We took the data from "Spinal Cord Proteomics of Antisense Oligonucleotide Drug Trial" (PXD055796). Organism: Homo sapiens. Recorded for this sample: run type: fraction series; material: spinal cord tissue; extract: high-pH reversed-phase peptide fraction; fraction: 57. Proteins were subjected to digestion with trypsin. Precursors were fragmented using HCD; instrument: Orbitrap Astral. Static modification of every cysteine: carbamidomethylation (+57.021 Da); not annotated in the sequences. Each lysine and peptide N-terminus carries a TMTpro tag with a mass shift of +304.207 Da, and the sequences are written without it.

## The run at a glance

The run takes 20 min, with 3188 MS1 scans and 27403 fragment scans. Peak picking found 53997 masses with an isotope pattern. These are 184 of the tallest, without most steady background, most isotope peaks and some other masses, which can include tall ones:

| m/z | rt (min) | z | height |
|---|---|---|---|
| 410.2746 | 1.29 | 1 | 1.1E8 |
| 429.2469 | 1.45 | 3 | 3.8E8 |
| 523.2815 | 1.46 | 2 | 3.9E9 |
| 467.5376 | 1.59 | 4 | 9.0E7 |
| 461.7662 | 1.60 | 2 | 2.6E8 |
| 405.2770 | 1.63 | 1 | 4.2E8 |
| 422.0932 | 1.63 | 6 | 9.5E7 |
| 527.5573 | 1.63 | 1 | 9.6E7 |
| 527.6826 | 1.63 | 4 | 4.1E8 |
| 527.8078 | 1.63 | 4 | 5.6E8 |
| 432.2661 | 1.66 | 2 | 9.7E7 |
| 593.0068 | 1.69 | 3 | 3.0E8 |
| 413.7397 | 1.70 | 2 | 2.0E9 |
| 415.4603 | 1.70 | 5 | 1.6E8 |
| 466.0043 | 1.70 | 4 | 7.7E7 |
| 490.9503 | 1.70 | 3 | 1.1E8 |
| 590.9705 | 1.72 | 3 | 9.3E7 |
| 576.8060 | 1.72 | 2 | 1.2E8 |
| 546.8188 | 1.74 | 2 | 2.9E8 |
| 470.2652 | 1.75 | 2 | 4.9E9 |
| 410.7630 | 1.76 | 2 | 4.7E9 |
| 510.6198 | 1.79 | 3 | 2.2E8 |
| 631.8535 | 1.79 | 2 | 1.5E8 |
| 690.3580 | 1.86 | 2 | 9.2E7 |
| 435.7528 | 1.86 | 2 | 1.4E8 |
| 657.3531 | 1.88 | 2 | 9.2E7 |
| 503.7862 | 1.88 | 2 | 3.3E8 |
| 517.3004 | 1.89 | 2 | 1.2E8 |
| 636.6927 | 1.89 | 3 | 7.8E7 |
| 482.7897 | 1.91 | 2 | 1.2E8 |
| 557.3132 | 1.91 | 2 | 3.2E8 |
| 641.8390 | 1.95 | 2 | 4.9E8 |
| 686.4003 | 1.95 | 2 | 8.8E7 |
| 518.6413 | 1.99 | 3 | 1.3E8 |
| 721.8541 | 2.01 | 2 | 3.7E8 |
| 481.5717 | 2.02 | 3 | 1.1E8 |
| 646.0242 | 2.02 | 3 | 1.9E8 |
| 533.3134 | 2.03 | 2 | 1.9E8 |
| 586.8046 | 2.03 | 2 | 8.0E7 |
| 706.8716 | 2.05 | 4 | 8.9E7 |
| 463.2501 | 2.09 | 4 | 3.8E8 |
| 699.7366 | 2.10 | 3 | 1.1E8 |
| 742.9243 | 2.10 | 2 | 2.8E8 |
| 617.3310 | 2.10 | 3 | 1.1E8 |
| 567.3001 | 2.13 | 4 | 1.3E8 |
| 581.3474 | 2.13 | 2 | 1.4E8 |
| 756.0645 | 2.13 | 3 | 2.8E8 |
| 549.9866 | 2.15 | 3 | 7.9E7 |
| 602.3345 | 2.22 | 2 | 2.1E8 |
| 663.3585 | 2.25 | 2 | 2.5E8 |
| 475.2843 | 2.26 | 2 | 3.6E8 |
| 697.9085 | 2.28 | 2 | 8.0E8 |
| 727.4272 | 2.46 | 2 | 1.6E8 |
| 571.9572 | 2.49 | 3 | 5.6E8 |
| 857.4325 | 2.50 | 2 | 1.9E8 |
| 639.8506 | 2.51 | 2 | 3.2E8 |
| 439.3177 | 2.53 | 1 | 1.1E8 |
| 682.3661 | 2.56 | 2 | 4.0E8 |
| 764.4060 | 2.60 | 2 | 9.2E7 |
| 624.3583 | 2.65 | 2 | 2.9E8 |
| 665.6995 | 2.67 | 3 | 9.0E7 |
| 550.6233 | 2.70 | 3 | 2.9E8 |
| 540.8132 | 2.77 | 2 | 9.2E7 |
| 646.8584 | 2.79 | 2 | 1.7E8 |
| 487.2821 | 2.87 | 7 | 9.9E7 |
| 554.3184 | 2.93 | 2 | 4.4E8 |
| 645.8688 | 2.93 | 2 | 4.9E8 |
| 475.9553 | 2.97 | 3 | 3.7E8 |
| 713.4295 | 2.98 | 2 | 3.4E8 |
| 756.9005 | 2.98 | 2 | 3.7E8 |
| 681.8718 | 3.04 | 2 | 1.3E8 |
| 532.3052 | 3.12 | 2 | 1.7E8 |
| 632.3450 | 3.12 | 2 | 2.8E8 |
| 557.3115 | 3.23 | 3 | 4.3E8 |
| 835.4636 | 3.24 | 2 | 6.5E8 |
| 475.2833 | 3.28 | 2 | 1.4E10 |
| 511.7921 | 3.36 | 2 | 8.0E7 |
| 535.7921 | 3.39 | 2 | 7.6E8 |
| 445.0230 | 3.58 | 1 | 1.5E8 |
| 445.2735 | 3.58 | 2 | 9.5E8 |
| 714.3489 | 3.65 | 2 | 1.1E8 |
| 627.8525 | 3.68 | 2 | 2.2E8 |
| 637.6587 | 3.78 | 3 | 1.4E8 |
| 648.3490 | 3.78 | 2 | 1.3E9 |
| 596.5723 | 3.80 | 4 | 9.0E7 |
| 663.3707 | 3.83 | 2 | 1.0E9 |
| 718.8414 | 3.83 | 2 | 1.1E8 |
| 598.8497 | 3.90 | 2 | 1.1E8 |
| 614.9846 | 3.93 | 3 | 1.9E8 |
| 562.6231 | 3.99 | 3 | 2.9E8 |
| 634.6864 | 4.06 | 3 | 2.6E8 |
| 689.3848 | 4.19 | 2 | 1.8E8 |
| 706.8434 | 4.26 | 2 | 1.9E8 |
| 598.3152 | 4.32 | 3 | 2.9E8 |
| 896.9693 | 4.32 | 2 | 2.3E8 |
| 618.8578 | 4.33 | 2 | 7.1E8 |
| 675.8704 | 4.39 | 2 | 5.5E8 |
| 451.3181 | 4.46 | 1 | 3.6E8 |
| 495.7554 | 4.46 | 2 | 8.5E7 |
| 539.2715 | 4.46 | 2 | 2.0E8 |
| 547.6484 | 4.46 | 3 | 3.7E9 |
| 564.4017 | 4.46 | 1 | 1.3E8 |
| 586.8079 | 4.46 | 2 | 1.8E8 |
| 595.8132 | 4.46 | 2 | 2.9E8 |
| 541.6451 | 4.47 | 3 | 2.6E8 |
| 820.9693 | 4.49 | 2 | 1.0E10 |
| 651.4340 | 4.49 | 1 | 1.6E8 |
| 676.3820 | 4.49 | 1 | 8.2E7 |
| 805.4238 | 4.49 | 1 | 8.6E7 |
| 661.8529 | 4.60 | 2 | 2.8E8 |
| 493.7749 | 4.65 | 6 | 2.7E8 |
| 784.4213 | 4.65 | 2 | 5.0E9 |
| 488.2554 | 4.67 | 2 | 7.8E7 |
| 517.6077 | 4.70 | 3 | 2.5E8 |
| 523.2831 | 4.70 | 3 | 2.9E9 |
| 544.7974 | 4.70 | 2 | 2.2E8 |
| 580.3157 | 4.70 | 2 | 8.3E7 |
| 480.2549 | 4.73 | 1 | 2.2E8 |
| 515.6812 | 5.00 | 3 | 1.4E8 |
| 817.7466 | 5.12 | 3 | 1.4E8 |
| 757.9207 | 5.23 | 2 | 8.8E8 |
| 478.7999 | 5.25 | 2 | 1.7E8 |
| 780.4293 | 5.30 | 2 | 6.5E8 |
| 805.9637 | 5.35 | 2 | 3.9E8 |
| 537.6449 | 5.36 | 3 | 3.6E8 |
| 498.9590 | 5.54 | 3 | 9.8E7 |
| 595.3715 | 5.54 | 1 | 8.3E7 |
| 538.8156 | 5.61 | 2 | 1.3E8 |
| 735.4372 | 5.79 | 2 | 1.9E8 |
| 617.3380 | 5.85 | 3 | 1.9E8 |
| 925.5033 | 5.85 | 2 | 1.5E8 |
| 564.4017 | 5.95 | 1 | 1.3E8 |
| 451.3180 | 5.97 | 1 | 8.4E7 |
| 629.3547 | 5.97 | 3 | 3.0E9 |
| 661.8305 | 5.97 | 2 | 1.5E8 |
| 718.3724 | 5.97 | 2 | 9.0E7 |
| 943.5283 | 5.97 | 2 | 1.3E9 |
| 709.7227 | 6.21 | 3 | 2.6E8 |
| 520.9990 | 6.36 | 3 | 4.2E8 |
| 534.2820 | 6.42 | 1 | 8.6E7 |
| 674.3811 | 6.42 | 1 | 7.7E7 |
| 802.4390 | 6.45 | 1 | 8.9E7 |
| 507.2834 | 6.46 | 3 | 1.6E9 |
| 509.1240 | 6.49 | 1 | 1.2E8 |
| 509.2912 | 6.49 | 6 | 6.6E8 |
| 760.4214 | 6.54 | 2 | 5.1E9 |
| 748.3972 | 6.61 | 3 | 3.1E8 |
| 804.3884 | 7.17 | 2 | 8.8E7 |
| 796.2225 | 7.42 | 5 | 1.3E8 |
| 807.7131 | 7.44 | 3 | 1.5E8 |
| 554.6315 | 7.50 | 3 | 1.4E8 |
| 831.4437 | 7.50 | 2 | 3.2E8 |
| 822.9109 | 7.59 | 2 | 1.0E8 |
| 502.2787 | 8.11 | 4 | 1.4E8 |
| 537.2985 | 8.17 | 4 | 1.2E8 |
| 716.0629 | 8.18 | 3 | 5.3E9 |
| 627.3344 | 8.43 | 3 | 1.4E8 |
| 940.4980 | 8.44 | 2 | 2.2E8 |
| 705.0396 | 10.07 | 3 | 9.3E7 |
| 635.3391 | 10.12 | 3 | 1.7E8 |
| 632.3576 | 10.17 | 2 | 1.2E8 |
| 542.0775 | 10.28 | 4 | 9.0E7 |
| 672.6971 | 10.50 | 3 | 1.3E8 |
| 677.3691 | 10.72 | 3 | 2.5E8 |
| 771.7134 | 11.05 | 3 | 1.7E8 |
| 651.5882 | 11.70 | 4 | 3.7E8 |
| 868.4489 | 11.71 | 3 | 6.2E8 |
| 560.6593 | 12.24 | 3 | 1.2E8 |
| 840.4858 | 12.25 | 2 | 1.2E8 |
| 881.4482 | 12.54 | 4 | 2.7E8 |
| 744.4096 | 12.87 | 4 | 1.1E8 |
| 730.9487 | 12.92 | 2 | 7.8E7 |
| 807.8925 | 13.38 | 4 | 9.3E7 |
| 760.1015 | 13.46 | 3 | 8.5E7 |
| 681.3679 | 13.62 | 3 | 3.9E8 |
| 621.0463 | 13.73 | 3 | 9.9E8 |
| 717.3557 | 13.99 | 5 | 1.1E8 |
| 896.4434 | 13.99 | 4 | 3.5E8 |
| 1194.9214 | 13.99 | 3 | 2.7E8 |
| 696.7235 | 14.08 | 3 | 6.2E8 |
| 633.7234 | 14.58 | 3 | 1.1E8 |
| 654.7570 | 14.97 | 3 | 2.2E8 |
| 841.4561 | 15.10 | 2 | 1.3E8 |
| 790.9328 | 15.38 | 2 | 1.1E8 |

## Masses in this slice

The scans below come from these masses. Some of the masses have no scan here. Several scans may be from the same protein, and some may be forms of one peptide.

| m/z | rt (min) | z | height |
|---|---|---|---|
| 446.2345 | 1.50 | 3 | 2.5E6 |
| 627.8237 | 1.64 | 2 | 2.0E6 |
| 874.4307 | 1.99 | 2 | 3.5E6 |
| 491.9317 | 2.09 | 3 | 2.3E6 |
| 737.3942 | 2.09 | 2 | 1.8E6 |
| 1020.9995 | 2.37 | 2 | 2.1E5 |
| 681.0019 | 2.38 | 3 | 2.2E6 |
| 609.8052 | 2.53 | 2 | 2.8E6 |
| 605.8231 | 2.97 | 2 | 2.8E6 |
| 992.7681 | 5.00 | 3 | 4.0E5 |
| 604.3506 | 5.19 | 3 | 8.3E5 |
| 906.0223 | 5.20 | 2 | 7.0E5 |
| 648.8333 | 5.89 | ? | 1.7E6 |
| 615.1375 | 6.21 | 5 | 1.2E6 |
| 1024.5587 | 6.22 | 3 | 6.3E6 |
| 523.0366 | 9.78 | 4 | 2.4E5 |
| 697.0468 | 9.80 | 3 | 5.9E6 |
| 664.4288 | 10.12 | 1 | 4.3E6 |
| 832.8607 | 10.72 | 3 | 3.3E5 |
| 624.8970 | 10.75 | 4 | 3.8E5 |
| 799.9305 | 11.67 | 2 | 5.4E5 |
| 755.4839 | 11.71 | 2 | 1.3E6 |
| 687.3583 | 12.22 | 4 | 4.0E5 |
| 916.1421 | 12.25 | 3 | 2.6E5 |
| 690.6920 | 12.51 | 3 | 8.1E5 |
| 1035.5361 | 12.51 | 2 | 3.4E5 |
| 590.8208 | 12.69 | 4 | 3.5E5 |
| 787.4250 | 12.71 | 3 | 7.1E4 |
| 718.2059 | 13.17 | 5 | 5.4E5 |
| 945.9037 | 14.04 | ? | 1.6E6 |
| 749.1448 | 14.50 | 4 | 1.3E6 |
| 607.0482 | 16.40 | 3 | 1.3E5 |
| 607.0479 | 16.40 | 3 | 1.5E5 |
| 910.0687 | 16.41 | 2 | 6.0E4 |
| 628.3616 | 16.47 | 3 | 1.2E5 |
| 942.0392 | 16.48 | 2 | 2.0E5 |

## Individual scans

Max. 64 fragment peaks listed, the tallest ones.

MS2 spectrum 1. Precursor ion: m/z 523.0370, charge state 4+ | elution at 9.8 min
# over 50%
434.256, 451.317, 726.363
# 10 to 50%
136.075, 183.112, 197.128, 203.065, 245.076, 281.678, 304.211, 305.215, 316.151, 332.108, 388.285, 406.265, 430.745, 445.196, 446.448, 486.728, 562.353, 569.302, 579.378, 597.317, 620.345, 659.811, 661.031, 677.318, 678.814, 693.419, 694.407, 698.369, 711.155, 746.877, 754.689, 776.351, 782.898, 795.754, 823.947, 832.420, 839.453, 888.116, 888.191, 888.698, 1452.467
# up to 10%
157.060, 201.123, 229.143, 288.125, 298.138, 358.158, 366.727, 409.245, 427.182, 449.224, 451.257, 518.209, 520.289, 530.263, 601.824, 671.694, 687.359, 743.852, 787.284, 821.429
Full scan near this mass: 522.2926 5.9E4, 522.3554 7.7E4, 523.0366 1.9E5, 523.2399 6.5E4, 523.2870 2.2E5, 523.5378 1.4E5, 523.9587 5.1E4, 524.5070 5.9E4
Matched peaks:
m/z 451.32: y_1
m/z 579.38: y_2
m/z 693.42: y_3
m/z 569.30: y_7(2+)
m/z 434.26: b_1
m/z 597.32: b_2
m/z 726.36: b_3
m/z 839.45: b_4
m/z 562.35: y_2-NH3
m/z 281.68: y_2-NH3(2+)
m/z 821.43: b_4-H2O
m/z 406.27: a_1
m/z 698.37: a_3
m/z 183.11: int. LS-H2O
m/z 201.12: int. LS
m/z 203.07: int. SD
m/z 245.08: int. DE
m/z 298.14: int. LSD-H2O
m/z 316.15: int. LSD
m/z 332.11: int. SDE
m/z 358.16: int. DEL
m/z 136.08: Imm-Y
m/z 305.22: cleaved tag
Peptide call: EYELLSDELNQK
Estimated probability: 99%
From: Kinesin-1 heavy chain (KIF5B, P33176)

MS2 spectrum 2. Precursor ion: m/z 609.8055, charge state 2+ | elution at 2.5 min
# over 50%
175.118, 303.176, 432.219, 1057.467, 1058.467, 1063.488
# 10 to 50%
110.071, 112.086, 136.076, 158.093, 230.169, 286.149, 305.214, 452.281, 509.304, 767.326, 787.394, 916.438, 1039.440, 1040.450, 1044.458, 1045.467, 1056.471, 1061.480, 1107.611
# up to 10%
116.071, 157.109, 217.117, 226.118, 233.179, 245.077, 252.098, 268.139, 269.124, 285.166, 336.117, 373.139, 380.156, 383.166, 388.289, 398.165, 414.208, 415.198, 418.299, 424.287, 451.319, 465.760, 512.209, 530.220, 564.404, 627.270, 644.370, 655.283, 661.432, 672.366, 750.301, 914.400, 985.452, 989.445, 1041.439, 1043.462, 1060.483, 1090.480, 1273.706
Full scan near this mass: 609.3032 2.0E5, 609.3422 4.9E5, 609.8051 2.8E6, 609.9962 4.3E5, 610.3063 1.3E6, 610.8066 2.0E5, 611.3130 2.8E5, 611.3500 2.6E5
Matched peaks:
m/z 175.12: y_1
m/z 303.18: y_2
m/z 432.22: y_3
m/z 767.33: y_6
m/z 452.28: b_1
m/z 509.30: b_2
m/z 672.37: b_3
m/z 787.39: b_4
m/z 916.44: b_5
m/z 157.11: y_1-H2O
m/z 158.09: y_1-NH3
m/z 285.17: y_2-H2O
m/z 286.15: y_2-NH3
m/z 414.21: y_3-H2O
m/z 530.22: y_4-NH3
m/z 750.30: y_6-NH3
m/z 424.29: a_1
m/z 644.37: a_3
m/z 245.08: int. DE
m/z 336.12: int. GYD
m/z 112.09: Imm-R-NH3
m/z 136.08: Imm-Y
m/z 305.21: cleaved tag
Peptide call: FGYDEQR
Estimated probability: 99%
From: Ubiquitin-like-conjugating enzyme ATG3 (ATG3, Q9NT62)

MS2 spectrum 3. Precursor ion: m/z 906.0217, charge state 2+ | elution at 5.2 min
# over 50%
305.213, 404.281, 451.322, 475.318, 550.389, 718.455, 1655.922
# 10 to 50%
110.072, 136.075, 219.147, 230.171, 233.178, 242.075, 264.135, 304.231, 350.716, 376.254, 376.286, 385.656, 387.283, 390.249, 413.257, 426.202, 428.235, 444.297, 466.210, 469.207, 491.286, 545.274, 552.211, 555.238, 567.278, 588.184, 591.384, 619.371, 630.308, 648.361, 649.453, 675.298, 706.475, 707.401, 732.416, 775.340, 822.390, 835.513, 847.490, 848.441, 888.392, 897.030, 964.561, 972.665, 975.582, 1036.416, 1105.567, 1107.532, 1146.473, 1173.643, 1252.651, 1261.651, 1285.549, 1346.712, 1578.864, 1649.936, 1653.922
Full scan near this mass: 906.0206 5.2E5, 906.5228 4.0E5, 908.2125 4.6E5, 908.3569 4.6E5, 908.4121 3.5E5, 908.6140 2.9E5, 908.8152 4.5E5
Matched peaks:
m/z 451.32: y_1
m/z 550.39: y_2
m/z 649.45: y_3
m/z 706.48: y_4
m/z 835.51: y_5
m/z 964.56: y_6
m/z 404.28: b_1
m/z 475.32: b_2
m/z 619.37: b_4
m/z 847.49: b_6
m/z 1105.57: b_8
m/z 1261.65: b_10
m/z 376.29: a_1
m/z 305.21: cleaved tag
Peptide call: VAGSVEEEGVVK
Estimated probability: 99%
From: Isoform 2 of Ribosomal protein S6 kinase alpha-2 (RPS6KA2, Q15349-2)

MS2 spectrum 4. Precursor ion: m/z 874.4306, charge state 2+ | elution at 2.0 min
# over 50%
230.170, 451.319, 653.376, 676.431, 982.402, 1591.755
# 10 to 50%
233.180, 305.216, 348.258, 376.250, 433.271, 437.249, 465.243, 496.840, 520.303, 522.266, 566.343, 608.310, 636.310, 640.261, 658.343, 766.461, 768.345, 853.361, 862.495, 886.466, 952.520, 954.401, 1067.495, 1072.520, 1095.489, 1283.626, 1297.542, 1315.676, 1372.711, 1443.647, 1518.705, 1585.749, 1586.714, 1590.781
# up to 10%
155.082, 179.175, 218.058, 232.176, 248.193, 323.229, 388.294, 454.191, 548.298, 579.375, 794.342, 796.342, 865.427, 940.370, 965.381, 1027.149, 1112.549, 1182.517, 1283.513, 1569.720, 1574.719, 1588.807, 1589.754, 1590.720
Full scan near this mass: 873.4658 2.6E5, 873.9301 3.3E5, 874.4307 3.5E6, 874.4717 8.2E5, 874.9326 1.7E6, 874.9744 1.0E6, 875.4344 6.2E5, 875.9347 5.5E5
Matched peaks:
m/z 451.32: y_1
m/z 566.34: y_2
m/z 653.38: y_3
m/z 766.46: y_4
m/z 952.52: y_6
m/z 1112.55: y_7
m/z 1283.63: y_9
m/z 465.24: b_1
m/z 522.27: b_2
m/z 636.31: b_3
m/z 796.34: b_4
m/z 853.36: b_5
m/z 982.40: b_6
m/z 1095.49: b_7
m/z 1182.52: b_8
m/z 1297.54: b_9
m/z 965.38: b_6-NH3
m/z 437.25: a_1
m/z 608.31: a_3
m/z 768.35: a_4
m/z 954.40: a_6
m/z 1067.50: a_7
m/z 865.43: precursor-H2O(2+)
m/z 305.22: cleaved tag
Peptide call: CGNCGEISDK
Estimated probability: 99%
From: CXXC motif containing zinc binding protein (CZIB, Q9NWV4)

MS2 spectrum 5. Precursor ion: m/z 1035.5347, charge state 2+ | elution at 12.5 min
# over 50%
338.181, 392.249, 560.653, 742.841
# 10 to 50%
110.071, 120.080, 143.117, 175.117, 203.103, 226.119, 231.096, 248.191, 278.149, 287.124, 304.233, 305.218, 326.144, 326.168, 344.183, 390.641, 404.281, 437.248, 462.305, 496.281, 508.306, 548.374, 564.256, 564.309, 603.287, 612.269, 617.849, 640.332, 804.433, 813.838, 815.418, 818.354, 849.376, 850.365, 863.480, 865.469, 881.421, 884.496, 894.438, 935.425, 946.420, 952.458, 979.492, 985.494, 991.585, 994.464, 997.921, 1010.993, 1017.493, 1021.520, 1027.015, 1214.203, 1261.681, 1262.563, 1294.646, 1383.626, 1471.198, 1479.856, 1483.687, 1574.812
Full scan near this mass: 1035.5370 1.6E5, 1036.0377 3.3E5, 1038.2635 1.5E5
Matched peaks:
m/z 175.12: y_1
m/z 338.18: y_2
m/z 979.49: y_8
m/z 1027.02: precursor-NH3(2+)
Peptide call: QSELESIQEVLGDYR
Estimated probability: 60%
Runners-up: something else [40%]
From: Microtubule-actin cross-linking factor 1, isoforms 1/2/3/4/5 (MACF1, Q9UPN3), if the peptide is right

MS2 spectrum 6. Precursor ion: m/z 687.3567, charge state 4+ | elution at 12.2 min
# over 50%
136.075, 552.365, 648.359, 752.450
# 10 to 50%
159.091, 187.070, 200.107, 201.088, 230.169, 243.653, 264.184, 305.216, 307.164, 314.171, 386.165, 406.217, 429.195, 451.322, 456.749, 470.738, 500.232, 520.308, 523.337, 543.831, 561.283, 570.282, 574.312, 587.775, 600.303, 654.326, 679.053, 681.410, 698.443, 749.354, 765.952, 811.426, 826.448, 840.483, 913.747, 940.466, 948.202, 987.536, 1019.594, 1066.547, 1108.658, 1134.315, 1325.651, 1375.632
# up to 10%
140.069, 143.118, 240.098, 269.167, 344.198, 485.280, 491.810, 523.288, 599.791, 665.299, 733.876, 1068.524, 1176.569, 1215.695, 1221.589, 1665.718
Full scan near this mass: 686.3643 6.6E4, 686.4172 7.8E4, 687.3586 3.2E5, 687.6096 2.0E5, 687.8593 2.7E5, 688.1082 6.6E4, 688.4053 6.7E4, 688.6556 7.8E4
Matched peaks:
m/z 451.32: y_1
m/z 552.37: y_2
m/z 681.41: y_3
m/z 752.45: y_4
m/z 520.31: b_2
m/z 648.36: b_3
m/z 811.43: b_4
m/z 940.47: b_5
m/z 1068.52: b_6
m/z 1325.65: b_9
m/z 1019.59: y_6-H2O
m/z 314.17: int. AEL
m/z 386.17: int. QAAD
m/z 429.20: int. DAEL
m/z 136.08: Imm-Y
m/z 159.09: Imm-W
m/z 305.22: cleaved tag
Peptide call: SQQYEQAADAELAWVAETK
Estimated probability: 99%
From: Microtubule-actin cross-linking factor 1, isoforms 1/2/3/4/5 (MACF1, Q9UPN3)

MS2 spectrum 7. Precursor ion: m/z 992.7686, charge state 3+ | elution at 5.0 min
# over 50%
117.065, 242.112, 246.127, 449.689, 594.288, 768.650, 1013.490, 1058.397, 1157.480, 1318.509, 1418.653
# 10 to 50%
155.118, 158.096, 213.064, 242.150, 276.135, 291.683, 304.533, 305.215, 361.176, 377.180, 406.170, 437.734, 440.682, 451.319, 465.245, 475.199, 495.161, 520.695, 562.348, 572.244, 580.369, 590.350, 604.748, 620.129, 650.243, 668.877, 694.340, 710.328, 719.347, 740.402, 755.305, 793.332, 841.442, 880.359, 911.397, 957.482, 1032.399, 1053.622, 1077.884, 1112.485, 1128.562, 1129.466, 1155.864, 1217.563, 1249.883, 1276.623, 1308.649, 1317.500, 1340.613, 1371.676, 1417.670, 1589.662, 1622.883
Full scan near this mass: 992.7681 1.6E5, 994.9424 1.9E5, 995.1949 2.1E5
Matched peaks:
m/z 451.32: y_1
m/z 580.37: y_2
m/z 740.40: y_3
m/z 841.44: y_4
m/z 1013.49: y_6
m/z 1417.67: y_10
m/z 465.25: b_1
m/z 594.29: b_2
m/z 1058.40: b_6
m/z 1157.48: b_7
m/z 1317.50: b_8
m/z 562.35: y_2-H2O
m/z 793.33: b_4-H2O
m/z 880.36: b_5-H2O
m/z 242.11: int. PGS
m/z 305.22: cleaved tag
m/z 1318.51: b_8+i
Peptide call: CECGSCVCIQPGSYGDTCEK isolated at M+1
Estimated probability: 99%
From: Integrin beta-3 (ITGB3, P05106)

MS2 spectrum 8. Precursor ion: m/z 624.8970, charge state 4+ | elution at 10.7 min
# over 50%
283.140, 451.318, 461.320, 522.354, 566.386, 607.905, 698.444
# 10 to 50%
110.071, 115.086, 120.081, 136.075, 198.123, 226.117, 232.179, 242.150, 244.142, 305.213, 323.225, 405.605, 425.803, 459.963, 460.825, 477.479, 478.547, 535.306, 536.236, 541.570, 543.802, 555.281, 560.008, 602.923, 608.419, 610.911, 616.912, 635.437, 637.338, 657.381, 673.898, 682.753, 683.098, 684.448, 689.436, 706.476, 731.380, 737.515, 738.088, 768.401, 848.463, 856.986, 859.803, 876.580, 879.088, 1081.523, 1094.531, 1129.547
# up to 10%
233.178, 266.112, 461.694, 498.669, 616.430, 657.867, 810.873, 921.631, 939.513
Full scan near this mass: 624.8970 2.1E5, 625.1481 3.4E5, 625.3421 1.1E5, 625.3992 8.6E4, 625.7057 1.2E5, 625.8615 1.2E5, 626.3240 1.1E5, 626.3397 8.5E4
Matched peaks:
m/z 451.32: y_1
m/z 522.35: y_2
m/z 635.44: y_3
m/z 706.48: y_4
m/z 876.58: y_6
m/z 737.52: b_1
m/z 425.80: b_2(2+)
m/z 921.63: b_3
m/z 461.32: b_3(2+)
m/z 566.39: b_5(2+)
m/z 616.91: b_6(2+)
m/z 698.44: b_7(2+)
m/z 607.91: b_6-H2O(2+)
m/z 689.44: b_7-H2O(2+)
m/z 198.12: int. PQ-CO
m/z 226.12: int. PQ
m/z 242.15: int. GLA
m/z 283.14: int. PQG
m/z 136.08: Imm-Y
m/z 305.21: cleaved tag
Peptide call: KLAPITYPQGLALAK
Estimated probability: 99%
From: Ras-related C3 botulinum toxin substrate 2 (RAC2, P15153)

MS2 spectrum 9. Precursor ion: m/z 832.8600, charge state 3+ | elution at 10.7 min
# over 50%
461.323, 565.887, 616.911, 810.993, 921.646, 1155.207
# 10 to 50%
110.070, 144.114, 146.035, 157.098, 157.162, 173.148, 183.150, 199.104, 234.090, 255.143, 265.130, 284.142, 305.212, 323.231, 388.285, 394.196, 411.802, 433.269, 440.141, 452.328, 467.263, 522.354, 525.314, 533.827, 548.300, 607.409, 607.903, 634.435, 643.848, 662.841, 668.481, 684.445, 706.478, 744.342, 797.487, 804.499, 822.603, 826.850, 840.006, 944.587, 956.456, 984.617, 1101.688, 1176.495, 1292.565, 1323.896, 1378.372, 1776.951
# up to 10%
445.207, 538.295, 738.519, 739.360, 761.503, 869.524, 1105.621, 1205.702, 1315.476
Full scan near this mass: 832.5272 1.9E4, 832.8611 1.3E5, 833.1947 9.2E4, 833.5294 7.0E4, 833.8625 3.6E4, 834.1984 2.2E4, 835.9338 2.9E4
Same neutral mass as scan 8, at another charge and at about the same time. Shared peaks include scan 8's b_3, b_3(2+), b_6(2+), y_2 and y_4.
Matched peaks:
m/z 522.35: y_2
m/z 706.48: y_4
m/z 1101.69: y_8
m/z 921.65: b_3
m/z 461.32: b_3(2+)
m/z 616.91: b_6(2+)
m/z 810.99: b_9(2+)
m/z 607.90: b_6-H2O(2+)
m/z 822.60: a_2
m/z 826.85: precursor-H2O(3+)
m/z 467.26: int. PQGLA
m/z 305.21: cleaved tag
Peptide call: KLAPITYPQGLALAK
Estimated probability: 90%
From: Ras-related C3 botulinum toxin substrate 2 (RAC2, P15153)

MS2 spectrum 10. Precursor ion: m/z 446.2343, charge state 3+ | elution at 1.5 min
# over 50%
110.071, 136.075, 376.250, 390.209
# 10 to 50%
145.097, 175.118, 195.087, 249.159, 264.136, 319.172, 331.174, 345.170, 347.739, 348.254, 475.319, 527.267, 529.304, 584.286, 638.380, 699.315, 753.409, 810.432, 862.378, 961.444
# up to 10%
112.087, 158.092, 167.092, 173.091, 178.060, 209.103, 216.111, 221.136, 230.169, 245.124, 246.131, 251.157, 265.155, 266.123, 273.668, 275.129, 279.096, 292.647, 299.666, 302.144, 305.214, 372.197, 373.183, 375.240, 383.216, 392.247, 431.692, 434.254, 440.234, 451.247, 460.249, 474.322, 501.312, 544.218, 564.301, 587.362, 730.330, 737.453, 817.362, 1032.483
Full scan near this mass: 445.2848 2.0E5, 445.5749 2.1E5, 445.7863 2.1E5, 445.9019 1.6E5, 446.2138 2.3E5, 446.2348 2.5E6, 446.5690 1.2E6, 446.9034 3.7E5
Matched peaks:
m/z 175.12: y_1
m/z 319.17: y_3
m/z 390.21: y_4
m/z 527.27: y_5
m/z 264.14: y_5(2+)
m/z 584.29: y_6
m/z 292.65: y_6(2+)
m/z 699.32: y_7
m/z 862.38: y_8
m/z 431.69: y_8(2+)
m/z 961.44: y_9
m/z 376.25: b_1
m/z 475.32: b_2
m/z 638.38: b_3
m/z 753.41: b_4
m/z 810.43: b_5
m/z 158.09: y_1-NH3
m/z 245.12: y_2-NH3
m/z 302.14: y_3-NH3
m/z 372.20: y_4-H2O
m/z 373.18: y_4-NH3
m/z 348.25: a_1
m/z 440.23: precursor-H2O(3+)
m/z 167.09: int. GH-CO
m/z 195.09: int. GH
m/z 209.10: int. HA
m/z 266.12: int. GHA
m/z 279.10: int. YD
m/z 110.07: Imm-H
m/z 112.09: Imm-R-NH3
m/z 136.08: Imm-Y
m/z 305.21: cleaved tag
Peptide call: AVYDGHAGSR
Estimated probability: 99%
From: Protein phosphatase 1B (PPM1B, O75688)

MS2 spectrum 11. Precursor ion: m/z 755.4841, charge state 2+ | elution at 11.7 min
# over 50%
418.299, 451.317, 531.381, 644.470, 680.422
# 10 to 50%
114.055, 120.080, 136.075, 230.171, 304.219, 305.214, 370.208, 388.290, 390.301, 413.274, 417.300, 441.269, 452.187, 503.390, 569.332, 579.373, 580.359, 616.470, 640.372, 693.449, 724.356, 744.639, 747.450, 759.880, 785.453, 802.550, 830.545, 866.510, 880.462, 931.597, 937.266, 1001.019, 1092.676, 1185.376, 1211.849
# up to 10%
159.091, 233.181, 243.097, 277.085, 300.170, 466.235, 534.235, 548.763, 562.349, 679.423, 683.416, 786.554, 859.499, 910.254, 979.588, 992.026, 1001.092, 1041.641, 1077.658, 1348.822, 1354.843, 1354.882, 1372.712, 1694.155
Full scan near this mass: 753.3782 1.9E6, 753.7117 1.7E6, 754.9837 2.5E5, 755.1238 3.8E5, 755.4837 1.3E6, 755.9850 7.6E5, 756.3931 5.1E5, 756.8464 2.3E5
Matched peaks:
m/z 451.32: y_1
m/z 579.37: y_2
m/z 680.42: y_3
m/z 866.51: y_4
m/z 979.59: y_5
m/z 1092.68: y_6
m/z 418.30: b_1
m/z 531.38: b_2
m/z 644.47: b_3
m/z 830.55: b_4
m/z 931.60: b_5
m/z 562.35: y_2-NH3
m/z 1041.64: b_6-H2O
m/z 390.30: a_1
m/z 503.39: a_2
m/z 616.47: a_3
m/z 802.55: a_4
m/z 300.17: int. LW
m/z 159.09: Imm-W
m/z 305.21: cleaved tag
Peptide call: LLLWTQK
Estimated probability: 99%
From: Microtubule-actin cross-linking factor 1, isoforms 1/2/3/4/5 (MACF1, Q9UPN3)

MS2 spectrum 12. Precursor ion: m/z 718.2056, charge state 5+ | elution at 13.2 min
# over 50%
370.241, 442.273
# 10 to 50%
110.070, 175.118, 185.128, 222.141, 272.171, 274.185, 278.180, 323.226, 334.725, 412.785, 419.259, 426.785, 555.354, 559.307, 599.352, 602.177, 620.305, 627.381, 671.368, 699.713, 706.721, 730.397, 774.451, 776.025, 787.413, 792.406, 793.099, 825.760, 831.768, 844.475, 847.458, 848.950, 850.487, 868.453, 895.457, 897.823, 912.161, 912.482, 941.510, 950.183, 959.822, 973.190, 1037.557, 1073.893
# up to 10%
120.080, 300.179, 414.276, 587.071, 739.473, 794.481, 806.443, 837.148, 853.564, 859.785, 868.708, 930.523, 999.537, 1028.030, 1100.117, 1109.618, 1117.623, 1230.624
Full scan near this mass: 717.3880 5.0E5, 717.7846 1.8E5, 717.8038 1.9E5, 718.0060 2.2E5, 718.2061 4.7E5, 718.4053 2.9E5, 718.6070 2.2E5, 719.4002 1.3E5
Matched peaks: none made
Peptide call: no reliable match

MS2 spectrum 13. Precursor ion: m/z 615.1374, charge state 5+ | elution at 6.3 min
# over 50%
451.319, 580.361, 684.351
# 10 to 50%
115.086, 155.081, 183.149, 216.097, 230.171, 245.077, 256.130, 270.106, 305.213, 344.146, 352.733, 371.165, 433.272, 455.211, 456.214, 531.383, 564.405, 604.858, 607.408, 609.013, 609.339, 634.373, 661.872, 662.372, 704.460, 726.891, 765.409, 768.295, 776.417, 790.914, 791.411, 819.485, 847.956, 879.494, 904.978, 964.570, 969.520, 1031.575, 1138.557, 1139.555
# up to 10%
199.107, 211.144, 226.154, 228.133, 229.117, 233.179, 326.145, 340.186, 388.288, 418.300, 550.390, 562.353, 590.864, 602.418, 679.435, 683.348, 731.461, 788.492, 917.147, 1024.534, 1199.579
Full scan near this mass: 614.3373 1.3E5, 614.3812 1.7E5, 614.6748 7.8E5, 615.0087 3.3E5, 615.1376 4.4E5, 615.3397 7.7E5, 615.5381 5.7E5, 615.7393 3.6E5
Matched peaks:
m/z 451.32: y_1
m/z 580.36: y_2
m/z 679.44: y_3
m/z 433.27: b_1
m/z 776.42: b_4
m/z 604.86: b_5(2+)
m/z 662.37: b_6(2+)
m/z 726.89: b_7(2+)
m/z 791.41: b_8(2+)
m/z 847.96: b_9(2+)
m/z 904.98: b_10(2+)
m/z 562.35: y_2-H2O
m/z 344.15: int. LDD
m/z 371.17: int. NQQ
m/z 305.21: cleaved tag
Peptide call: QLDDKDEEINQQSQLVEK
Estimated probability: 99%
From: Kinesin-1 heavy chain (KIF5B, P33176)
Probably co-isolated: SYEPLEDPGVK, 3+, precursor 614.67. Ions: y_2 550.39, y_3 607.41, b_3 684.35, y_4 704.46, y_5 819.49, b_7 1138.56

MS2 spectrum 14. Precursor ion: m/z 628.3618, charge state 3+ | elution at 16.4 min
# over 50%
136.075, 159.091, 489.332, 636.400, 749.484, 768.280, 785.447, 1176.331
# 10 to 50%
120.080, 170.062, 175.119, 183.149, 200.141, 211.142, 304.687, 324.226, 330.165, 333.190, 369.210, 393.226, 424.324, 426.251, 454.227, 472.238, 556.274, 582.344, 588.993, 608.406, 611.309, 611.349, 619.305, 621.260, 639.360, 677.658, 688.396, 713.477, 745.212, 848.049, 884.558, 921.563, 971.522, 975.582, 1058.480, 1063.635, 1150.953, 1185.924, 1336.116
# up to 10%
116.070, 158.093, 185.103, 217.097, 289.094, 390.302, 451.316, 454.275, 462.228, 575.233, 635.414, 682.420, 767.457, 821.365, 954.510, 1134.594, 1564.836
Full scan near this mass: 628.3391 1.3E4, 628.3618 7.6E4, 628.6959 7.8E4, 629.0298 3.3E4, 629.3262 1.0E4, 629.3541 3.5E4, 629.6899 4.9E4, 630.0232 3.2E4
Matched peaks:
m/z 175.12: y_1
m/z 333.19: y_3
m/z 462.23: y_4
m/z 688.40: y_6
m/z 785.45: y_7
m/z 393.23: y_7(2+)
m/z 971.52: y_8
m/z 1134.59: y_9
m/z 489.33: b_2
m/z 636.40: b_3
m/z 749.48: b_4
m/z 158.09: y_1-NH3
m/z 390.30: a_1
m/z 608.41: a_3
m/z 183.15: int. PL-CO
m/z 211.14: int. PL
m/z 324.23: int. PLL
m/z 330.17: int. LES
m/z 120.08: Imm-F
m/z 136.08: Imm-Y
m/z 159.09: Imm-W
Peptide call: IAFLYWPLLESAR
Estimated probability: 99%
From: Calsyntenin-3 (CLSTN3, Q9BQT9)

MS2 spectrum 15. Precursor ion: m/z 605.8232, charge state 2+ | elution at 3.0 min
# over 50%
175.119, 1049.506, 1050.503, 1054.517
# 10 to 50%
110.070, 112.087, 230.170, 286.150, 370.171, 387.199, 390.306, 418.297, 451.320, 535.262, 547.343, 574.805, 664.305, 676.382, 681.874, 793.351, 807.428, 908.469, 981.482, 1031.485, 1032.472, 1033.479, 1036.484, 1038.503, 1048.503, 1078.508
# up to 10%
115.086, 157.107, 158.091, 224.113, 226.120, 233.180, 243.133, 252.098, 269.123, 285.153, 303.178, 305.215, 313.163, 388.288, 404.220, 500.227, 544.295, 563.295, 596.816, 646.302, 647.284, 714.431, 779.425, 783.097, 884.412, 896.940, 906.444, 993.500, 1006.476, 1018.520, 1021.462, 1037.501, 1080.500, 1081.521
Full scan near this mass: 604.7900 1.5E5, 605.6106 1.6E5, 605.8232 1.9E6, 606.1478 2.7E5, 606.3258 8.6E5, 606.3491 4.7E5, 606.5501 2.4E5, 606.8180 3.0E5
Matched peaks:
m/z 175.12: y_1
m/z 303.18: y_2
m/z 404.22: y_3
m/z 535.26: y_4
m/z 664.31: y_5
m/z 793.35: y_6
m/z 418.30: b_1
m/z 547.34: b_2
m/z 676.38: b_3
m/z 807.43: b_4
m/z 908.47: b_5
m/z 157.11: y_1-H2O
m/z 158.09: y_1-NH3
m/z 286.15: y_2-NH3
m/z 387.20: y_3-NH3
m/z 646.30: y_5-H2O
m/z 647.28: y_5-NH3
m/z 1018.52: b_6-H2O
m/z 390.31: a_1
m/z 779.43: a_4
m/z 596.82: precursor-H2O(2+)
m/z 112.09: Imm-R-NH3
m/z 305.22: cleaved tag
Peptide call: LEEMTQR
Estimated probability: 99%
From: Microtubule-actin cross-linking factor 1, isoforms 1/2/3/4/5 (MACF1, Q9UPN3) (or a close relative)

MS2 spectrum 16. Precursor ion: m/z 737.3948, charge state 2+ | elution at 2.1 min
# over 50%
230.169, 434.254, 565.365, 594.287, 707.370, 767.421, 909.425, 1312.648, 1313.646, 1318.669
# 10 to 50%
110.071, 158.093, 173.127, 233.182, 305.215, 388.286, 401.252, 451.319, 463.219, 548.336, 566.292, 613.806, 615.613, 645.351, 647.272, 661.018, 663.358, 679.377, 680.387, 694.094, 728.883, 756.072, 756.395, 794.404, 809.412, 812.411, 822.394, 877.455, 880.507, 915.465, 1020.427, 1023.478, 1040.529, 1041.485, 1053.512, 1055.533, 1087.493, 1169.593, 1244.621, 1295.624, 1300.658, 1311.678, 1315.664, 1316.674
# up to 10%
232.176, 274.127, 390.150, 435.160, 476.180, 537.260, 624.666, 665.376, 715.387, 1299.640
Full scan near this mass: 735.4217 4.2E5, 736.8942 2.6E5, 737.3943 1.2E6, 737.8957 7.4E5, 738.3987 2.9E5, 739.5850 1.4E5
Matched peaks:
m/z 451.32: y_1
m/z 565.37: y_2
m/z 680.39: y_3
m/z 767.42: y_4
m/z 880.51: y_5
m/z 1040.53: y_6
m/z 434.25: b_1
m/z 594.29: b_2
m/z 707.37: b_3
m/z 794.40: b_4
m/z 909.43: b_5
m/z 1023.48: b_6
m/z 548.34: y_2-NH3
m/z 663.36: y_3-NH3
m/z 566.29: a_2
m/z 679.38: a_3
m/z 728.88: precursor-NH3(2+)
m/z 476.18: int. CISD
m/z 305.22: cleaved tag
Peptide call: ECISDNK
Estimated probability: 99%
From: Microtubule-actin cross-linking factor 1, isoforms 1/2/3/4/5 (MACF1, Q9UPN3)

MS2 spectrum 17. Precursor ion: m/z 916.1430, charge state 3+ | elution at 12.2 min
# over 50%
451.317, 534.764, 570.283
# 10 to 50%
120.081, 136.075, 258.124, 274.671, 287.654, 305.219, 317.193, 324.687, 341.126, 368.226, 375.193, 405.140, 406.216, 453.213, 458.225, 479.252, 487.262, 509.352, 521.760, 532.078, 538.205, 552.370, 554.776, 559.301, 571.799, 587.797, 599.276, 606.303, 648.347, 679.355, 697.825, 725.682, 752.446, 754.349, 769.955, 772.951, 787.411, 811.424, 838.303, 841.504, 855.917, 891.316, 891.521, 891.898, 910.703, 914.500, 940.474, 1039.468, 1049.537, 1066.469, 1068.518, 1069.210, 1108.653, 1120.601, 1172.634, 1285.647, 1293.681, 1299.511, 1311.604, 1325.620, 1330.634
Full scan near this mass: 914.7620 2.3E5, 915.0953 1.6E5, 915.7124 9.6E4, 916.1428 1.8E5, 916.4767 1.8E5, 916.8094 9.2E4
The same neutral mass as scan 6, in a different charge state and at about the same time. Recurring here: scan 6's b_4, b_5, b_6, y_1, y_2 and y_4.
Matched peaks:
m/z 451.32: y_1
m/z 552.37: y_2
m/z 752.45: y_4
m/z 1108.65: y_7
m/z 811.42: b_4
m/z 940.47: b_5
m/z 1068.52: b_6
m/z 1325.62: b_9
m/z 136.08: Imm-Y
Peptide call: SQQYEQAADAELAWVAETK
Estimated probability: 90%
From: Microtubule-actin cross-linking factor 1, isoforms 1/2/3/4/5 (MACF1, Q9UPN3)

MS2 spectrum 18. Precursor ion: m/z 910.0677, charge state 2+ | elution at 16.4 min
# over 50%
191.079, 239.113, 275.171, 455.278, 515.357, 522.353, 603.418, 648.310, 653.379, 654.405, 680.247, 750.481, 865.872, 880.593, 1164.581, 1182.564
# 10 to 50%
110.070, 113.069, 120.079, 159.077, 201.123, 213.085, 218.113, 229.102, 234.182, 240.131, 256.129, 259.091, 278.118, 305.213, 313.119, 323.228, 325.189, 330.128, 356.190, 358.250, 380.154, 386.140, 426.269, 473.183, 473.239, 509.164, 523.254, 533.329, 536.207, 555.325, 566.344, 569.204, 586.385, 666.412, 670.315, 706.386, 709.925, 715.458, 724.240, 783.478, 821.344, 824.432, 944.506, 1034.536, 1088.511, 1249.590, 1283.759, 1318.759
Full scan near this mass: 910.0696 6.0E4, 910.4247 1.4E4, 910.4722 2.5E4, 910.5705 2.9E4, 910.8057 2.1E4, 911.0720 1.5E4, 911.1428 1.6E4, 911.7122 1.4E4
Matched peaks:
m/z 750.48: y_3
m/z 515.36: b_2
m/z 586.39: b_3
m/z 305.21: cleaved tag
Peptide call: PIAQLLELWK
Estimated probability: 90%
From: Isoform 2 of Ribosomal protein S6 kinase alpha-2 (RPS6KA2, Q15349-2) (or a close relative)

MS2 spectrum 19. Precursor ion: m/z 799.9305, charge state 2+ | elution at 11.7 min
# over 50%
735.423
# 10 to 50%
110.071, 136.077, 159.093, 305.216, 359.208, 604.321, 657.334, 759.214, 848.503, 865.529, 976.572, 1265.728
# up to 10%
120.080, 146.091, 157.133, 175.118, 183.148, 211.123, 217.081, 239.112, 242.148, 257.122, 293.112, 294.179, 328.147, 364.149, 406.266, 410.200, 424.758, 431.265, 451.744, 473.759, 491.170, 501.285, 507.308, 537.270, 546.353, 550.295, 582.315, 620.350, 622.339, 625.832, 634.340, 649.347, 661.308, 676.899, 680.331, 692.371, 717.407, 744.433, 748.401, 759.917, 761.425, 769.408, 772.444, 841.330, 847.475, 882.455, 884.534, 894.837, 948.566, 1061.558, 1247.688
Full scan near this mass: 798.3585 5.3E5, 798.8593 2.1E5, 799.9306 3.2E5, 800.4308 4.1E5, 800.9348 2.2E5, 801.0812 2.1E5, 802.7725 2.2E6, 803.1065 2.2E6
Matched peaks:
m/z 406.27: b_1
m/z 622.34: b_3
m/z 735.42: b_4
m/z 848.50: b_5
m/z 976.57: b_6
m/z 604.32: b_3-H2O
m/z 717.41: b_4-H2O
m/z 507.31: a_2
m/z 948.57: a_6
m/z 364.15: int. YEA
m/z 136.08: Imm-Y
m/z 305.22: cleaved tag
Peptide call: TESLIQQYEAI
Estimated probability: 95%
From: Microtubule-actin cross-linking factor 1, isoforms 1/2/3/4/5 (MACF1, Q9UPN3)

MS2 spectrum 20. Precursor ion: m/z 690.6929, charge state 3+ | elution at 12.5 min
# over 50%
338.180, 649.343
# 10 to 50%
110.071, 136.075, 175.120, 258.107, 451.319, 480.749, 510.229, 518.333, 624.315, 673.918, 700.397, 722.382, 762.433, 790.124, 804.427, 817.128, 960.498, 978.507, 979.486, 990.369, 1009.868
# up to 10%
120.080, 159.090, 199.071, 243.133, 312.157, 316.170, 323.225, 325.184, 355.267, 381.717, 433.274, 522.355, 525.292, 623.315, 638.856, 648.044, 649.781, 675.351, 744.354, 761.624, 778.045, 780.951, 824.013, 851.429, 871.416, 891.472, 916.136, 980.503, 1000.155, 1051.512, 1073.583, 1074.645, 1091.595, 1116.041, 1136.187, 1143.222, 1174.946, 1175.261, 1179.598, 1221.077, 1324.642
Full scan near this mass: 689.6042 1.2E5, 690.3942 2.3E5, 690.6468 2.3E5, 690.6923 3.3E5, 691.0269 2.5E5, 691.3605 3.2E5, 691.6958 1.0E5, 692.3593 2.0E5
Matched peaks:
m/z 175.12: y_1
m/z 338.18: y_2
m/z 510.23: y_4
m/z 623.32: y_5
m/z 312.16: y_5(2+)
m/z 722.38: y_6
m/z 851.43: y_7
m/z 979.49: y_8
m/z 1179.60: y_10
m/z 433.27: b_1
m/z 649.34: b_3
m/z 762.43: b_4
m/z 891.47: b_5
m/z 978.51: b_6
m/z 1091.60: b_7
m/z 960.50: b_6-H2O
m/z 1073.58: b_7-H2O
m/z 243.13: int. EL
m/z 258.11: int. QE
m/z 136.08: Imm-Y
Peptide call: QSELESIQEVLGDYR
Estimated probability: 99%
From: Microtubule-actin cross-linking factor 1, isoforms 1/2/3/4/5 (MACF1, Q9UPN3)

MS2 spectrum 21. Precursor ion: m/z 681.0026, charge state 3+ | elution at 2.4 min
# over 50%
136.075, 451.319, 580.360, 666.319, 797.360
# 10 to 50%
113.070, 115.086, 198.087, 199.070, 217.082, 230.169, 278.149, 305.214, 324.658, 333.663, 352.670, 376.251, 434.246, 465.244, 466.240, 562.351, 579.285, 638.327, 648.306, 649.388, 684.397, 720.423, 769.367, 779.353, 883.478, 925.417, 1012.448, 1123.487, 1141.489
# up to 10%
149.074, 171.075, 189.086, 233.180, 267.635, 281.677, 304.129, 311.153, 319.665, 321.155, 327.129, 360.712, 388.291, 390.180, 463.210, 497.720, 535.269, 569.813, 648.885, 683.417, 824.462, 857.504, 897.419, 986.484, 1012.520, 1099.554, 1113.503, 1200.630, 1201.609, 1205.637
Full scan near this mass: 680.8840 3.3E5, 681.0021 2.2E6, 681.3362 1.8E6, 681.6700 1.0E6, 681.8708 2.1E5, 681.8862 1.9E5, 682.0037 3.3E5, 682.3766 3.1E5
Matched peaks:
m/z 451.32: y_1
m/z 580.36: y_2
m/z 465.24: b_1
m/z 579.29: b_2
m/z 666.32: b_3
m/z 797.36: b_4
m/z 925.42: b_5
m/z 1012.45: b_6
m/z 1141.49: b_7
m/z 562.35: y_2-H2O
m/z 281.68: y_2-H2O(2+)
m/z 648.31: b_3-H2O
m/z 779.35: b_4-H2O
m/z 1123.49: b_7-H2O
m/z 638.33: a_3
m/z 769.37: a_4
m/z 897.42: a_5
m/z 1113.50: a_7
m/z 189.09: int. SE-CO
m/z 199.07: int. SE-H2O
m/z 217.08: int. SE
m/z 136.08: Imm-Y
m/z 305.21: cleaved tag
Peptide call: CNSMQSEYREK isolated at M+1
Estimated probability: 90%
From: Syntaxin-4 (STX4, Q12846)

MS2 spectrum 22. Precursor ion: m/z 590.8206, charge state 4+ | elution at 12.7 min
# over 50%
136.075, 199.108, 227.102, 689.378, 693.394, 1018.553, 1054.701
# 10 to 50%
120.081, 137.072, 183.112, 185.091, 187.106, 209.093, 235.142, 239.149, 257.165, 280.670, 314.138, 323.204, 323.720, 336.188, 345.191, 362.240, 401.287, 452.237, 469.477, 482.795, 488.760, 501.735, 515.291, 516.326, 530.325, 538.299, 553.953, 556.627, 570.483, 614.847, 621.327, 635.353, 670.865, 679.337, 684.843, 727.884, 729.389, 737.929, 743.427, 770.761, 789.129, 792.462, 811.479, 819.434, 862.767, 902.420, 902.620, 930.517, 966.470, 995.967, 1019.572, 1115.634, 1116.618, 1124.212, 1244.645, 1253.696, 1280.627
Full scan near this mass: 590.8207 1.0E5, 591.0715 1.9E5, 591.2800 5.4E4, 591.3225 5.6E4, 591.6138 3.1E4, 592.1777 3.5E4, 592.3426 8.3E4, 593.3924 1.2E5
Matched peaks:
m/z 401.29: y_3
m/z 530.33: y_4
m/z 693.39: y_5
m/z 792.46: y_6
m/z 1018.55: y_8
m/z 1244.65: y_10
m/z 362.24: b_1
m/z 689.38: b_4
m/z 930.52: b_6
m/z 1116.62: b_8
m/z 136.08: Imm-Y
Peptide call: GPTEQLVSPEPEVYEILR
Estimated probability: 99%
From: Protein phosphatase 1B (PPM1B, O75688)

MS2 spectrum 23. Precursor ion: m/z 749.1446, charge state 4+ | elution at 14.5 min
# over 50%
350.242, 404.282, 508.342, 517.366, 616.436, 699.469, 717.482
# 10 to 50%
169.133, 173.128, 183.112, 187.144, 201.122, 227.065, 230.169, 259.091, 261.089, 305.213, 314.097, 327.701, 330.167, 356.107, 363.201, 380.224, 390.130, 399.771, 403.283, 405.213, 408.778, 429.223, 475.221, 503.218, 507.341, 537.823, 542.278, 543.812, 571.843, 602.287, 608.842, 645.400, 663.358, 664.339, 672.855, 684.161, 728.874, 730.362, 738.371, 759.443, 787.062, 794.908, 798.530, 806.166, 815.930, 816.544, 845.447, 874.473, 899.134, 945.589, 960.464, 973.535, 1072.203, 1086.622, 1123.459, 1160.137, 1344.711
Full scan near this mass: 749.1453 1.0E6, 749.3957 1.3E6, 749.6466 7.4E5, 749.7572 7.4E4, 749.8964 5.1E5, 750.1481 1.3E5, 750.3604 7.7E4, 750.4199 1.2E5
Matched peaks:
m/z 508.34: y_2
m/z 645.40: y_3
m/z 759.44: y_4
m/z 380.22: y_4(2+)
m/z 874.47: y_5
m/z 973.54: y_6
m/z 1086.62: y_7
m/z 543.81: y_7(2+)
m/z 1344.71: y_9
m/z 672.86: y_9(2+)
m/z 738.37: y_10(2+)
m/z 794.91: y_11(2+)
m/z 845.45: y_12(2+)
m/z 960.46: y_14(2+)
m/z 404.28: b_1
m/z 517.37: b_2
m/z 616.44: b_3
m/z 717.48: b_4
m/z 816.54: b_5
m/z 945.59: b_6
m/z 429.22: y_5-NH3(2+)
m/z 664.34: y_9-NH3(2+)
m/z 699.47: b_4-H2O
m/z 798.53: b_5-H2O
m/z 173.13: int. VT-CO
m/z 183.11: int. VT-H2O
m/z 201.12: int. VT
m/z 259.09: int. EE
m/z 261.09: int. ME
m/z 330.17: int. TVE
m/z 390.13: int. MEE
m/z 475.22: int. TIME
m/z 503.22: int. IMEE
m/z 305.21: cleaved tag
Peptide call: VLVTVEEDDTIMEELVDNHGK
Estimated probability: 99%
From: N-acetylneuraminate-9-phosphate synthase (NANS, Q9NR45)

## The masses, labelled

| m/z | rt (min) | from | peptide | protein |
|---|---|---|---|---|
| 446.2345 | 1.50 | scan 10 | AVYDGHAGSR | PPM1B |
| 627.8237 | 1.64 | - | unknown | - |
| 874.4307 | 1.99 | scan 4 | CGNCGEISDK | CZIB |
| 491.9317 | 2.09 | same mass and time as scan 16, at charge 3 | ECISDNK | MACF1 |
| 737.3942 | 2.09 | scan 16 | ECISDNK | MACF1 |
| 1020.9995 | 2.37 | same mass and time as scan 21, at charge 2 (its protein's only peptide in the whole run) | CNSMQSEYREK isolated at M+1 | STX4 (rests on one peptide) |
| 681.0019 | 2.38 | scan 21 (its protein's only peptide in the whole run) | CNSMQSEYREK isolated at M+1 | STX4 (rests on one peptide) |
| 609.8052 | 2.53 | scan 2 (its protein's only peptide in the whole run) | FGYDEQR | ATG3 (rests on one peptide) |
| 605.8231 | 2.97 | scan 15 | LEEMTQR | MACF1 (or a close relative) |
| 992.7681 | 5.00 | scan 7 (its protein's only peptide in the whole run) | CECGSCVCIQPGSYGDTCEK isolated at M+1 | ITGB3 (rests on one peptide) |
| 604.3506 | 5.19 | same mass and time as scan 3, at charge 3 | VAGSVEEEGVVK | RPS6KA2 |
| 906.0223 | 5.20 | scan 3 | VAGSVEEEGVVK | RPS6KA2 |
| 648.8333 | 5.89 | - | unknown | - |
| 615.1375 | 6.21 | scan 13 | QLDDKDEEINQQSQLVEK | KIF5B |
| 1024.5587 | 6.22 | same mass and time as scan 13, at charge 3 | QLDDKDEEINQQSQLVEK | KIF5B |
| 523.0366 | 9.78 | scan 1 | EYELLSDELNQK | KIF5B |
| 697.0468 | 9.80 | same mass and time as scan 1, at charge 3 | EYELLSDELNQK | KIF5B |
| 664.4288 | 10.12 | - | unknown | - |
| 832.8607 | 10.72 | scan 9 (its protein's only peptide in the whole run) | KLAPITYPQGLALAK | RAC2 (rests on one peptide) |
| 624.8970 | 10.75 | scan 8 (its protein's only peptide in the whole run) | KLAPITYPQGLALAK | RAC2 (rests on one peptide) |
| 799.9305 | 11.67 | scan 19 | TESLIQQYEAI | MACF1 |
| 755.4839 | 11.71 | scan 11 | LLLWTQK | MACF1 |
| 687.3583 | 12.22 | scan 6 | SQQYEQAADAELAWVAETK | MACF1 |
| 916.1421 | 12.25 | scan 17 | SQQYEQAADAELAWVAETK | MACF1 |
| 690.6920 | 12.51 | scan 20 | QSELESIQEVLGDYR | MACF1 |
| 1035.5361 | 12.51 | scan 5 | QSELESIQEVLGDYR (uncertain) | MACF1, if the peptide is right |
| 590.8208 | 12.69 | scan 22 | GPTEQLVSPEPEVYEILR | PPM1B |
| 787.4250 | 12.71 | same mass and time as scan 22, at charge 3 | GPTEQLVSPEPEVYEILR | PPM1B |
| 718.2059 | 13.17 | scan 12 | unknown | - |
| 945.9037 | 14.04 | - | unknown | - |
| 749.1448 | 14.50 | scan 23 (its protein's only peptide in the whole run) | VLVTVEEDDTIMEELVDNHGK | NANS (rests on one peptide) |
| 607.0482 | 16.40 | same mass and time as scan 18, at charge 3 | PIAQLLELWK | RPS6KA2 (or a close relative) |
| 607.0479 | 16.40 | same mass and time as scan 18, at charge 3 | PIAQLLELWK | RPS6KA2 (or a close relative) |
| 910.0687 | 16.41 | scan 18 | PIAQLLELWK | RPS6KA2 (or a close relative) |
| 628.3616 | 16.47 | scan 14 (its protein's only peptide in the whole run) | IAFLYWPLLESAR | CLSTN3 (rests on one peptide) |
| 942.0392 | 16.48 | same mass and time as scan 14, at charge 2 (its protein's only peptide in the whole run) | IAFLYWPLLESAR | CLSTN3 (rests on one peptide) |

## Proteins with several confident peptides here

- Scans 1 and 13: 2 peptides of Kinesin-1 heavy chain (KIF5B, P33176). These scans cover residues 431-448 and 515-526 of its 963 residues.
- Scans 3 and 18: 2 peptides of Isoform 2 of Ribosomal protein S6 kinase alpha-2 (RPS6KA2, Q15349-2). These scans cover residues 2-11 and 53-64 of its 758 residues. 1 of the peptides could also come from a close relative.
- Scans 6, 11, 15, 16, 17, 19 and 20: 6 peptides of Microtubule-actin cross-linking factor 1, isoforms 1/2/3/4/5 (MACF1, Q9UPN3). These scans cover residues 200-206, 1267-1281, 5010-5016, 5673-5691, 5754-5764 and 5929-5935 of its 7388 residues. 1 of the peptides could also come from a close relative. Scan 5 may belong here too.
- Scans 10 and 22: 2 peptides of Protein phosphatase 1B (PPM1B, O75688). These scans cover residues 57-66 and 214-231 of its 479 residues.